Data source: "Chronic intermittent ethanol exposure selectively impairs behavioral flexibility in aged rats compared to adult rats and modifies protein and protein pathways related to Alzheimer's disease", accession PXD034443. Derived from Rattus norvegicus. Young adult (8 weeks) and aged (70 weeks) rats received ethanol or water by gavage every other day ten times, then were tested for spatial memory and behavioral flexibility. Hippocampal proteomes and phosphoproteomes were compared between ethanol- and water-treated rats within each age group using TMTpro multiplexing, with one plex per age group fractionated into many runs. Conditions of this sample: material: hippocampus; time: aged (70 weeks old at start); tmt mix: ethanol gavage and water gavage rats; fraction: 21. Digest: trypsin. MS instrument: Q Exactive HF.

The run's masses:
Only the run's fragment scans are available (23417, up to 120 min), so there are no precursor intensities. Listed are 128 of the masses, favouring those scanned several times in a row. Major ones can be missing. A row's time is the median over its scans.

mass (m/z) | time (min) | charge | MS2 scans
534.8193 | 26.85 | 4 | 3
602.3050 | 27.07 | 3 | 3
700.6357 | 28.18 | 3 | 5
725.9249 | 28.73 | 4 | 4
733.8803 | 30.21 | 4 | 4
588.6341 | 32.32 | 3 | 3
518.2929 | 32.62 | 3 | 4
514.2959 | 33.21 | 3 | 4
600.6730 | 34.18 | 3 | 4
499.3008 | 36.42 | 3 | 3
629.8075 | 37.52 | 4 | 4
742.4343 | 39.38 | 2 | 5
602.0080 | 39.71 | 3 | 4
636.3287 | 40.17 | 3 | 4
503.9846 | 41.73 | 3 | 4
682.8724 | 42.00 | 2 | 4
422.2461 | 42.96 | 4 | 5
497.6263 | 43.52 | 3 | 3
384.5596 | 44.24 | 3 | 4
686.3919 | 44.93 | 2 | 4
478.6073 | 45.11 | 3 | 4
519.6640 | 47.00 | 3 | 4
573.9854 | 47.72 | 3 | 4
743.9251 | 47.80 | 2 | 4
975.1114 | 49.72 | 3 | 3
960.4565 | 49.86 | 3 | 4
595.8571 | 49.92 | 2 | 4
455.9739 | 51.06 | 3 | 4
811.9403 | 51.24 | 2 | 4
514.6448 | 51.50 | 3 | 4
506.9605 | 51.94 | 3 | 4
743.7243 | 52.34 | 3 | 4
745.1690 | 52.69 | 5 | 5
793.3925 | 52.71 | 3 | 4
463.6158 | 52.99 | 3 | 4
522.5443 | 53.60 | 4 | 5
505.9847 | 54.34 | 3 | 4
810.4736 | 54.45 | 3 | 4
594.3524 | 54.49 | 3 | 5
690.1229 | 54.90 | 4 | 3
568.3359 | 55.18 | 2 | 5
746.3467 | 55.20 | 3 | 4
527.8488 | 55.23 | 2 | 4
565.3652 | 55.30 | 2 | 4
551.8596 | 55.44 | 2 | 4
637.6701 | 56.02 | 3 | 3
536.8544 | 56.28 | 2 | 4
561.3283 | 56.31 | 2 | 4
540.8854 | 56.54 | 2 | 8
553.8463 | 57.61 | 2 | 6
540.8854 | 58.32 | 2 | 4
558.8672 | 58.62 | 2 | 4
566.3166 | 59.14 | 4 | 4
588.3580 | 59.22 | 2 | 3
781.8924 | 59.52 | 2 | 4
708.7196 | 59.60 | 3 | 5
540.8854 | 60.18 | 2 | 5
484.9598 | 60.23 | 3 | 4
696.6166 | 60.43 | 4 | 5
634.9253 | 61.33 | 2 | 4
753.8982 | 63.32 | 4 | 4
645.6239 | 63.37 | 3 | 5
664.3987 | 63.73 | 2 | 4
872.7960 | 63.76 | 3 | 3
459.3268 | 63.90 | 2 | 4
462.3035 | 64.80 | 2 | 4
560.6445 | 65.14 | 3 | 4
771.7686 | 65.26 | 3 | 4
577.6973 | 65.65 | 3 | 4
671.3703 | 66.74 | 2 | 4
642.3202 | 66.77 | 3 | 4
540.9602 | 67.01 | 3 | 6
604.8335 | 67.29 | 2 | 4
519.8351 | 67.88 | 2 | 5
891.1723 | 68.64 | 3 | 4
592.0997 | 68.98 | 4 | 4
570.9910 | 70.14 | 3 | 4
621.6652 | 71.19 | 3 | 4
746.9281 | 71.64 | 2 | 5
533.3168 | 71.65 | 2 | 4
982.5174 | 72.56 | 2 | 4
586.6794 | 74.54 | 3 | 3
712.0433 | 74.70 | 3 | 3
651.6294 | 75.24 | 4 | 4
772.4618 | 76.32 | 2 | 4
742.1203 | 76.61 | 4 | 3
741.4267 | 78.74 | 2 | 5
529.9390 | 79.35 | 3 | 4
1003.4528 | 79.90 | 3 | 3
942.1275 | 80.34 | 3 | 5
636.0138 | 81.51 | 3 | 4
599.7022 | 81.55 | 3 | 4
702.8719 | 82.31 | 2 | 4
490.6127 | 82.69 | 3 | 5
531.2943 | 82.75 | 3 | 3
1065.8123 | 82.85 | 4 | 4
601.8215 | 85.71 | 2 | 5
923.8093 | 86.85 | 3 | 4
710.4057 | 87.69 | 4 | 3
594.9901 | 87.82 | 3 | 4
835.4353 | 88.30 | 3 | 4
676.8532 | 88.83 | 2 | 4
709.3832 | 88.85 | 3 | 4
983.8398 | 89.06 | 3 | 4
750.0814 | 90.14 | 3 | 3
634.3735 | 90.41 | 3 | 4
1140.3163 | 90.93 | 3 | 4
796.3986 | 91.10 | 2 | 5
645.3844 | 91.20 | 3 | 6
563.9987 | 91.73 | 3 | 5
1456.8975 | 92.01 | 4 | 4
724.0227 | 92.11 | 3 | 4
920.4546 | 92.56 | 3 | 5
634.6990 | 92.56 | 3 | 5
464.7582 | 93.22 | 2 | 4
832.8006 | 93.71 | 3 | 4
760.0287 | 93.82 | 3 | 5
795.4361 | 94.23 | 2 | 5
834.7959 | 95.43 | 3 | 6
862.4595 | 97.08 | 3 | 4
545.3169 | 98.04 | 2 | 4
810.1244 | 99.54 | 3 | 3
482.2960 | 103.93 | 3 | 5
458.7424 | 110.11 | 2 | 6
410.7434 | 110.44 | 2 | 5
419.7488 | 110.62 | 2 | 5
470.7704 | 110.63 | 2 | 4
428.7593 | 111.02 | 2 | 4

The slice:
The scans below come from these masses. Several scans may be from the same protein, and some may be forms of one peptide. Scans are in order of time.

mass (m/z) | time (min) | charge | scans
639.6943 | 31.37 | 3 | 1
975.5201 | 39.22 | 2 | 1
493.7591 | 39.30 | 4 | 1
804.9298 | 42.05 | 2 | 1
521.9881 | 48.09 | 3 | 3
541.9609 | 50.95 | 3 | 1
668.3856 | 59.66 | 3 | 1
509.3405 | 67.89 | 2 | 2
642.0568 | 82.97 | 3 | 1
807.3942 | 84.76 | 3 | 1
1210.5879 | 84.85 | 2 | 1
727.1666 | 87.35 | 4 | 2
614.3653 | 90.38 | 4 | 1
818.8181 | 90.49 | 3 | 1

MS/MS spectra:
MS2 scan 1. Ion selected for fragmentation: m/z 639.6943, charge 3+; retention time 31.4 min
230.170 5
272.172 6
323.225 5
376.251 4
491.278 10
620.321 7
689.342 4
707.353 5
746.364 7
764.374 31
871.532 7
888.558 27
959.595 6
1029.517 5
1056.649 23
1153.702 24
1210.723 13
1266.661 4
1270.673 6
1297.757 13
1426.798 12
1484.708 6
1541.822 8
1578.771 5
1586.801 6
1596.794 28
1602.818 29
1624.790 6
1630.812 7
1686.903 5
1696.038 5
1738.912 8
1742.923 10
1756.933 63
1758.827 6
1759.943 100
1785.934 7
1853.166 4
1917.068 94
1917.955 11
Matched peaks: 272.172 = y2, 888.558 = y5, 959.595 = y6, 1056.649 = y7, 1153.702 = y8, 1210.723 = y9, 1297.757 = y10, 1426.798 = y11, 1541.822 = y12, 376.251 = b1, 491.278 = b2, 620.321 = b3, 707.353 = b4, 764.374 = b5, 1029.517 = b8, 871.532 = y5-NH3, 689.342 = b4-H2O, 746.364 = b5-H2O, 1917.068 = prec
Best match: (tmtpro)-ADESGPPAPSK(tmtpro)PR (very high)
From: Sister chromatid cohesion protein PDS5 homolog A (Pds5a, A4L9P7)

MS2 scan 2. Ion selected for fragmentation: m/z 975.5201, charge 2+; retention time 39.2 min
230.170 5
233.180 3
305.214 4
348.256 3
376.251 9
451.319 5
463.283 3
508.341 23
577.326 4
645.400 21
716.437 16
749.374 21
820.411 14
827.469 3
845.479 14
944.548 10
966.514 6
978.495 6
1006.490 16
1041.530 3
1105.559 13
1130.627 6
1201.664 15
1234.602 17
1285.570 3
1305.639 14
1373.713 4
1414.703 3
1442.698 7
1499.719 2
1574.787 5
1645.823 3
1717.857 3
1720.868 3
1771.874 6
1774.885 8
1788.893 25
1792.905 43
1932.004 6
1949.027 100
Matched peaks: 451.319 = y1, 508.341 = y2, 645.400 = y3, 716.437 = y4, 845.479 = y5, 944.548 = y6, 1130.627 = y7, 1201.664 = y8, 1373.713 = y10, 1574.787 = y12, 376.251 = b1, 463.283 = b2, 577.326 = b3, 749.374 = b5, 820.411 = b6, 1006.490 = b7, 1105.559 = b8, 1234.602 = b9, 1305.639 = b10, 1442.698 = b11, 1499.719 = b12, 827.469 = y5-H2O, 348.256 = a1, 978.495 = a7, 1414.703 = a11, 966.514 = prec-H2O++, 305.214 = tag ion
Best match: (tmtpro)-ASNGDAWVEAHGK(tmtpro) (very high)
From: Stress-70 protein, mitochondrial (Hspa9, P48721)

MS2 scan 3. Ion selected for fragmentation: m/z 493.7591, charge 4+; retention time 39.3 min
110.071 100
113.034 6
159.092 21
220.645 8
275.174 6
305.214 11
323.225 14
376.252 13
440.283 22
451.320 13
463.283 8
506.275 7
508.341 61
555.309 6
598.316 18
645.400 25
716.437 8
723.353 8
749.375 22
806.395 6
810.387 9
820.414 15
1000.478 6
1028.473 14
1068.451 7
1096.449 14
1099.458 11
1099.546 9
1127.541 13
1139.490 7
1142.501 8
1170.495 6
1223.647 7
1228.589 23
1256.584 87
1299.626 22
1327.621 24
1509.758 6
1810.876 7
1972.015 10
Matched peaks: none made
Best match: unassigned

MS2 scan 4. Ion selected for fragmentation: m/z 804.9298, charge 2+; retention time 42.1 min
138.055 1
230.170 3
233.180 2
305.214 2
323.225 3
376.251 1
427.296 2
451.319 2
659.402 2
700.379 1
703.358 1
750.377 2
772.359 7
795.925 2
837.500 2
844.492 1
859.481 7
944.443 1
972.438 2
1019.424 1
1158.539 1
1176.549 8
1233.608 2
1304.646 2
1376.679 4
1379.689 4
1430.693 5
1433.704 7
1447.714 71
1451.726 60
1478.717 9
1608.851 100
Matched peaks: 451.319 = y1, 859.481 = y5, 1233.608 = y8, 376.251 = b1, 750.377 = b4, 972.438 = b6, 1158.539 = b8, 944.443 = a6, 795.925 = prec-H2O++, 1608.851 = prec, 305.214 = tag ion
Best match: (tmtpro)-AMQDAEVSK(tmtpro) + a sodium ion in place of a proton (+21.982 Da) (site open) (low)
From: Stress-70 protein, mitochondrial (Hspa9, P48721), if the peptide is right

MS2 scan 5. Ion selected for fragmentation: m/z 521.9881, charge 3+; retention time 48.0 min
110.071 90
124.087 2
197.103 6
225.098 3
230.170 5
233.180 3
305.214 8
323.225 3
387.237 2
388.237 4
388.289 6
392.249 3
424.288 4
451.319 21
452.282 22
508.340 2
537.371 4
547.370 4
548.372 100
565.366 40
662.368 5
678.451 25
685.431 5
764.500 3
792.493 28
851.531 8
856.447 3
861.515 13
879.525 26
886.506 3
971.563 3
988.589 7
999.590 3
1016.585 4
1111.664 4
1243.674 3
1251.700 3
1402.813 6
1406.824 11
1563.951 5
Matched peaks: 451.319 = y1, 548.372 = y2, 685.431 = y3, 886.506 = y5, 999.590 = y6, 452.282 = b1, 565.366 = b2, 678.451 = b3, 792.493 = b4, 879.525 = b5, 1016.585 = b6, 861.515 = b5-H2O, 424.288 = a1, 537.371 = a2, 764.500 = a4, 851.531 = a5, 988.589 = a6, 1563.951 = prec, 197.103 = int(SH-CO), 225.098 = int(SH), 110.071 = imm(H), 305.214 = tag ion
Best match: (tmtpro)-FIINSHPK(tmtpro) (very high)
From: Small ribosomal subunit protein mS39 (Ptcd3, A0A8I6ANU2)

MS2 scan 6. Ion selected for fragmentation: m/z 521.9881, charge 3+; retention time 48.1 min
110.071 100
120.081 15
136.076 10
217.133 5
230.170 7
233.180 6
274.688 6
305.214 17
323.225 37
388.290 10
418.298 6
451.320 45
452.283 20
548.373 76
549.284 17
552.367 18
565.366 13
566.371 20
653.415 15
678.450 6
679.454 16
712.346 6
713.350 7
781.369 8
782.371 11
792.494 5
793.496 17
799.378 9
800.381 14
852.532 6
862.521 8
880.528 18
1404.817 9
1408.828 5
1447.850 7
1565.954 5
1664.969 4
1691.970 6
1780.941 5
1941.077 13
Same precursor as scan 5 and at about the same time. Recurring here: that scan's b1, b2, b3, b4, y1 and y2.
Matched peaks: 451.320 = y1, 548.373 = y2, 274.688 = y2++, 452.283 = b1, 565.366 = b2, 678.450 = b3, 792.494 = b4, 110.071 = imm(H), 120.081 = imm(F), 305.214 = tag ion
Best match: (tmtpro)-FIINSHPK(tmtpro) (very high)
From: Small ribosomal subunit protein mS39 (Ptcd3, A0A8I6ANU2)

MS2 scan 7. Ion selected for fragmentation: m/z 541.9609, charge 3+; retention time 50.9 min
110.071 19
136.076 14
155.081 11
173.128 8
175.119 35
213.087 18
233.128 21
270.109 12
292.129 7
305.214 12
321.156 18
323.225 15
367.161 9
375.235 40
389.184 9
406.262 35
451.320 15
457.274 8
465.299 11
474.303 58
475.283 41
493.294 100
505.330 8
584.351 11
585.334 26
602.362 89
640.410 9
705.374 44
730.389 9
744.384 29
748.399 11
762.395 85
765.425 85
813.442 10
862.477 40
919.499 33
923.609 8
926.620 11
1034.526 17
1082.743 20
Matched peaks: 175.119 = y1, 375.235 = y3, 474.303 = y4, 602.362 = y5, 765.425 = y6, 862.477 = y7, 919.499 = y8, 1034.526 = y9, 406.262 = b1, 493.294 = b2, 705.374 = b4, 762.395 = b5, 457.274 = y4-NH3, 584.351 = y5-H2O, 585.334 = y5-NH3, 748.399 = y6-NH3, 475.283 = b2-H2O, 744.384 = b5-H2O, 465.299 = a2, 155.081 = int(GP), 213.087 = int(PD), 270.109 = int(PDG), 292.129 = int(YQ), 367.161 = int(PDGP), 389.184 = int(PYQ), 136.076 = imm(Y), 305.214 = tag ion
Best match: (tmtpro)-TSPDGPYQVSLR (very high)
From: Laminin subunit alpha-5 (Lama5, F1MAN8)

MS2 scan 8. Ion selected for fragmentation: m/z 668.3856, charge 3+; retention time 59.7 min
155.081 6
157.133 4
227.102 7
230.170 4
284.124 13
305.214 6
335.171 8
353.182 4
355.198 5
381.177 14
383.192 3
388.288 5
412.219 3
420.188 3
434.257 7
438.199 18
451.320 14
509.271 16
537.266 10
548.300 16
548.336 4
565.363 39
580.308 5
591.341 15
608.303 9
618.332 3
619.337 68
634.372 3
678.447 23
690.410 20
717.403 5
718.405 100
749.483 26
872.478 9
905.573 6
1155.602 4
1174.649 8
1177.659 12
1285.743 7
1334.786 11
Matched peaks: 451.320 = y1, 565.363 = y2, 678.447 = y3, 749.483 = y4, 905.573 = y6, 1285.743 = y10, 434.257 = b1, 548.300 = b2, 619.337 = b3, 718.405 = b4, 872.478 = b6, 1155.602 = b9, 548.336 = y2-NH3, 634.372 = y10-H2O++, 591.341 = a3, 690.410 = a4, 155.081 = int(PG), 227.102 = int(PE), 284.124 = int(GPE), 381.177 = int(PGPE), 383.192 = int(PEGV), 438.199 = int(PGPEG), 537.266 = int(PGPEGV), 305.214 = tag ion
Best match: (tmtpro)-ENAVPGPEGVAINK(tmtpro) (very high)
From: TSC22 domain family protein 1 (Tsc22d1, P62501)

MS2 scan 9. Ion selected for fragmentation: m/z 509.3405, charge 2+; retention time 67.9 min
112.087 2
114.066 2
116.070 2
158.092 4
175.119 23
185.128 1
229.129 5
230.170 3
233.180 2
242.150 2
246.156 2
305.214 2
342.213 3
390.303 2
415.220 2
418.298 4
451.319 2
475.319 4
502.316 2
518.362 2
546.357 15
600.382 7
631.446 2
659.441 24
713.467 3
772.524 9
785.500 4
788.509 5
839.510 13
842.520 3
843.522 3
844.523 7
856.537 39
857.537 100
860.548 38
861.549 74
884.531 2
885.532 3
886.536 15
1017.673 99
Matched peaks: 175.119 = y1, 246.156 = y2, 600.382 = y6, 418.298 = b1, 475.319 = b2, 546.357 = b3, 659.441 = b4, 772.524 = b5, 158.092 = y1-NH3, 229.129 = y2-NH3, 342.213 = y3-NH3, 390.303 = a1, 518.362 = a3, 631.446 = a4, 1017.673 = prec, 112.087 = imm(R-NH3), 305.214 = tag ion
Best match: (tmtpro)-LGALLAR (very high)
From: Cholecystokinin (Cck, P01355)

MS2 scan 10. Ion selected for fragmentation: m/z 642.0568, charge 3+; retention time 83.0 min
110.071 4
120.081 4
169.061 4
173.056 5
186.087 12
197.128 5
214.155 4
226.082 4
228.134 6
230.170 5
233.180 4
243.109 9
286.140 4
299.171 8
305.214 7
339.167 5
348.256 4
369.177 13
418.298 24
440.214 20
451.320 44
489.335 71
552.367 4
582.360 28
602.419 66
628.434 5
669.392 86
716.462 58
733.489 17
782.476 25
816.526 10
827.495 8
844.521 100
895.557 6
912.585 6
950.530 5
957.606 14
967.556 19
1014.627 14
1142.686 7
Matched peaks: 451.320 = y1, 582.360 = y2, 669.392 = y3, 782.476 = y4, 967.556 = y6, 418.298 = b1, 489.335 = b2, 602.419 = b3, 716.462 = b4, 844.521 = b5, 957.606 = b6, 1014.627 = b7, 1142.686 = b8, 950.530 = y6-NH3, 827.495 = b5-NH3, 816.526 = a5, 186.087 = int(GQ), 228.134 = int(LN), 243.109 = int(NQ), 299.171 = int(ALN), 305.214 = tag ion
Best match: (tmtpro)-LALNQIGQISMK(tmtpro) (very high)
From: Ribosome-recycling factor, mitochondrial (Mrrf, Q5RKI9)

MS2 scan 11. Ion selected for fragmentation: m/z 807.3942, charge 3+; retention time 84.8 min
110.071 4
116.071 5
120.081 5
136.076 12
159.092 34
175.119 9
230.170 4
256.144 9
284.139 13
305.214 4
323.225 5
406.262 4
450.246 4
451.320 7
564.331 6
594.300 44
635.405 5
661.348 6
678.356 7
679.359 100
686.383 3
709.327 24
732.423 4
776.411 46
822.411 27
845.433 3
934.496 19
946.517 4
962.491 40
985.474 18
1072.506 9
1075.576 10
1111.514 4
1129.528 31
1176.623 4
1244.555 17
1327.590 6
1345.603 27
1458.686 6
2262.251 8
Matched peaks: 175.119 = y1, 450.246 = y4, 594.300 = y6, 709.327 = y7, 822.411 = y8, 985.474 = y9, 1072.506 = y10, 1129.528 = y11, 1244.555 = y12, 1345.603 = y13, 1458.686 = y14, 406.262 = b1, 564.331 = b3, 679.359 = b4, 776.411 = b5, 962.491 = b6, 1075.576 = b7, 1176.623 = b8, 1111.514 = y11-H2O, 1327.590 = y13-H2O, 661.348 = b4-H2O, 934.496 = a6, 256.144 = int(PW-CO), 284.139 = int(PW), 120.081 = imm(F), 136.076 = imm(Y), 159.092 = imm(W), 305.214 = tag ion
Best match: (tmtpro)-TTGDPWLTDGSYLDGSGFAR (very high)
From: Laminin subunit alpha-5 (Lama5, F1MAN8)

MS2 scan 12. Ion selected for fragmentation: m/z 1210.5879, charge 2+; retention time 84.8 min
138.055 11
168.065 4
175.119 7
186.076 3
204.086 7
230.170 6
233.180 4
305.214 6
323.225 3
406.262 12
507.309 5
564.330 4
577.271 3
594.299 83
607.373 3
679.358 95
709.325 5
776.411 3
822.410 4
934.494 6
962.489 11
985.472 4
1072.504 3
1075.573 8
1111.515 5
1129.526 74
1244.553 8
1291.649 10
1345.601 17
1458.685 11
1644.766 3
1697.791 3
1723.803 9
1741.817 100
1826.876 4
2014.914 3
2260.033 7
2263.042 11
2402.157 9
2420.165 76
Same neutral mass as scan 11, in a different charge state and at about the same time. Shared peaks include that scan's y7, y8, y9, y10, y11, y12, y13 and y14.
Matched peaks: 175.119 = y1, 594.299 = y6, 709.325 = y7, 822.410 = y8, 985.472 = y9, 1072.504 = y10, 1129.526 = y11, 1244.553 = y12, 1345.601 = y13, 1458.685 = y14, 1644.766 = y15, 1741.817 = y16, 2014.914 = y19, 406.262 = b1, 507.309 = b2, 564.330 = b3, 679.358 = b4, 776.411 = b5, 962.489 = b6, 1075.573 = b7, 1291.649 = b9, 1826.876 = b14, 577.271 = y6-NH3, 1111.515 = y11-H2O, 1723.803 = y16-H2O, 934.494 = a6, 2420.165 = prec, 305.214 = tag ion
Best match: (tmtpro)-TTGDPWLTDGSYLDGSGFAR (very high)
From: Laminin subunit alpha-5 (Lama5, F1MAN8)

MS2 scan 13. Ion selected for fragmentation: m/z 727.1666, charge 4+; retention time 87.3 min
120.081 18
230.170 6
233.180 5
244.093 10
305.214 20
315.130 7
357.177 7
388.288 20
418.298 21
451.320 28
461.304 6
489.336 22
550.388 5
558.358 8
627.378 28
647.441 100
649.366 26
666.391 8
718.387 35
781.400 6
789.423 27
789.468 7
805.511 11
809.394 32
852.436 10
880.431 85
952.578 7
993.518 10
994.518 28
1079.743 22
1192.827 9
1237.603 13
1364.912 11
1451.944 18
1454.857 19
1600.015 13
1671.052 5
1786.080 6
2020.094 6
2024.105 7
Matched peaks: 451.320 = y1, 550.388 = y2, 647.441 = y3, 1079.743 = y4, 1192.827 = y5, 1364.912 = y7, 1451.944 = y8, 418.298 = b1, 489.336 = b2, 649.366 = b3, 809.394 = b4, 880.431 = b5, 993.518 = b6, 781.400 = a4, 852.436 = a5, 244.093 = int(QD), 315.130 = int(QDA), 357.177 = int(LQD), 120.081 = imm(F), 305.214 = tag ion
Best match: (tmtpro)-LAC(cam)C(cam)ALQDAFSATLK(tmtpro)PVK(tmtpro) (very high)
From: ARFGEF family member 3 (Arfgef3, A0A8I5ZMK5)

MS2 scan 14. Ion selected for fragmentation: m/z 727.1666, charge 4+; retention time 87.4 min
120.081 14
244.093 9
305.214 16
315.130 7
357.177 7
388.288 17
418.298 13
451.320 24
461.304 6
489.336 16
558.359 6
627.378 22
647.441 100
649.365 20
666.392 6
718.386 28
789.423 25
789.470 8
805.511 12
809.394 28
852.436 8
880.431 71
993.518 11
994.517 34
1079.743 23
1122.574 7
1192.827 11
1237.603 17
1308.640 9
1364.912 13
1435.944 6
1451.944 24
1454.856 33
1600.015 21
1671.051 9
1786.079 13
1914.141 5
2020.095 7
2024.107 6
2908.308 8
Same precursor as scan 13 and at about the same time. Recurring here: scan 13's b5, b6, y1, y3, y4, y5, y7 and y8.
Matched peaks: 451.320 = y1, 647.441 = y3, 1079.743 = y4, 1192.827 = y5, 1364.912 = y7, 1451.944 = y8, 418.298 = b1, 489.336 = b2, 649.365 = b3, 809.394 = b4, 880.431 = b5, 993.518 = b6, 852.436 = a5, 244.093 = int(QD), 315.130 = int(QDA), 357.177 = int(LQD), 120.081 = imm(F), 305.214 = tag ion
Best match: (tmtpro)-LAC(cam)C(cam)ALQDAFSATLK(tmtpro)PVK(tmtpro) (very high)
From: ARFGEF family member 3 (Arfgef3, A0A8I5ZMK5)

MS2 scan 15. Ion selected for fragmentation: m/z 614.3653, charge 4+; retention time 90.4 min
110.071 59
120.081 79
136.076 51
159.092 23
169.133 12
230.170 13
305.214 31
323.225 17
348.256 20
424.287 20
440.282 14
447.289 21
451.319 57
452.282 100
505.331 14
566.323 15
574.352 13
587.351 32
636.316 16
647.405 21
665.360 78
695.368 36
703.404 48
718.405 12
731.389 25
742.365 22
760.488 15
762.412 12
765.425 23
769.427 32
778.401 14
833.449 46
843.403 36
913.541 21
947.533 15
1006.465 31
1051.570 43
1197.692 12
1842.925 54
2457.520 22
Matched peaks: 451.319 = y1, 703.404 = y3, 913.541 = y5, 1197.692 = y8, 505.331 = b2, 665.360 = b3, 762.412 = b4, 833.449 = b5, 110.071 = imm(H), 305.214 = tag ion
Best match: (tmtpro)-SLC(cam)PALVVILGNPIHDK(tmtpro) (very high)
From: ARFGEF family member 3 (Arfgef3, A0A8I5ZMK5)

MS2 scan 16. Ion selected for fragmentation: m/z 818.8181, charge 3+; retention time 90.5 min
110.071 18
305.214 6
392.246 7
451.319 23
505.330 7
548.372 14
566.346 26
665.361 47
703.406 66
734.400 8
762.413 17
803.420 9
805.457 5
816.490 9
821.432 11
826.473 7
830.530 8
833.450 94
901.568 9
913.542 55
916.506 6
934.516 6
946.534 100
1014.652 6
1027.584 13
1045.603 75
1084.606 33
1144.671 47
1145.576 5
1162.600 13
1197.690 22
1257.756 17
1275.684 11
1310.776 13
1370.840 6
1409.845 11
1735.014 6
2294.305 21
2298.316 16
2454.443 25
The same neutral mass as scan 15, in a different charge state and at about the same time. The peaks in common include scan 15's b2, b3, b4, b5, y1, y3, y5 and y8.
Matched peaks: 451.319 = y1, 566.346 = y2, 703.406 = y3, 816.490 = y4, 913.542 = y5, 1027.584 = y6, 1084.606 = y7, 1197.690 = y8, 1310.776 = y9, 1409.845 = y10, 392.246 = b1, 505.330 = b2, 665.361 = b3, 762.413 = b4, 833.450 = b5, 946.534 = b6, 1045.603 = b7, 1144.671 = b8, 1257.756 = b9, 1370.840 = b10, 1735.014 = b14-NH3, 805.457 = a5, 2454.443 = prec, 110.071 = imm(H), 305.214 = tag ion
Best match: (tmtpro)-SLC(cam)PALVVILGNPIHDK(tmtpro) (very high)
From: ARFGEF family member 3 (Arfgef3, A0A8I5ZMK5)

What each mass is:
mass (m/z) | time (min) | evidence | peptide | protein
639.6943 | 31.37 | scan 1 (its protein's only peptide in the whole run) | (tmtpro)-ADESGPPAPSK(tmtpro)PR | Pds5a (rests on one peptide)
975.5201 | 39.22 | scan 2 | (tmtpro)-ASNGDAWVEAHGK(tmtpro) | Hspa9
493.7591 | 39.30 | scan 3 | not assigned | -
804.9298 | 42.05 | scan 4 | (tmtpro)-AMQDAEVSK(tmtpro) + a sodium ion in place of a proton (+21.982 Da) (site open) (only a guess) | Hspa9, if the peptide is right
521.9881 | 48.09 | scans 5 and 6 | (tmtpro)-FIINSHPK(tmtpro) | Ptcd3
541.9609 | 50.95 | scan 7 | (tmtpro)-TSPDGPYQVSLR | Lama5
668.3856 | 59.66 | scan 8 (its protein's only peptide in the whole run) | (tmtpro)-ENAVPGPEGVAINK(tmtpro) | Tsc22d1 (rests on one peptide)
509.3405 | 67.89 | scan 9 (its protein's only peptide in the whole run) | (tmtpro)-LGALLAR | Cck (rests on one peptide)
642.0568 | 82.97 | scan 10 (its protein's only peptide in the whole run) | (tmtpro)-LALNQIGQISMK(tmtpro) | Mrrf (rests on one peptide)
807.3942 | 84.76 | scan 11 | (tmtpro)-TTGDPWLTDGSYLDGSGFAR | Lama5
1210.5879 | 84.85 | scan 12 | (tmtpro)-TTGDPWLTDGSYLDGSGFAR | Lama5
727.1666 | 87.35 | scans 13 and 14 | (tmtpro)-LAC(cam)C(cam)ALQDAFSATLK(tmtpro)PVK(tmtpro) | Arfgef3
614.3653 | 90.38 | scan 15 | (tmtpro)-SLC(cam)PALVVILGNPIHDK(tmtpro) | Arfgef3
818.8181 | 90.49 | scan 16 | (tmtpro)-SLC(cam)PALVVILGNPIHDK(tmtpro) | Arfgef3

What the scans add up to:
- Scans 7, 11 and 12: 2 peptides of Laminin subunit alpha-5 (Lama5, F1MAN8). These scans cover residues 2934-2953 and 3166-3177 of its 3713 residues.
- Scans 13, 14, 15 and 16: 2 peptides of ARFGEF family member 3 (Arfgef3, A0A8I5ZMK5). These scans cover residues 259-275 and 1602-1619 of its 2171 residues.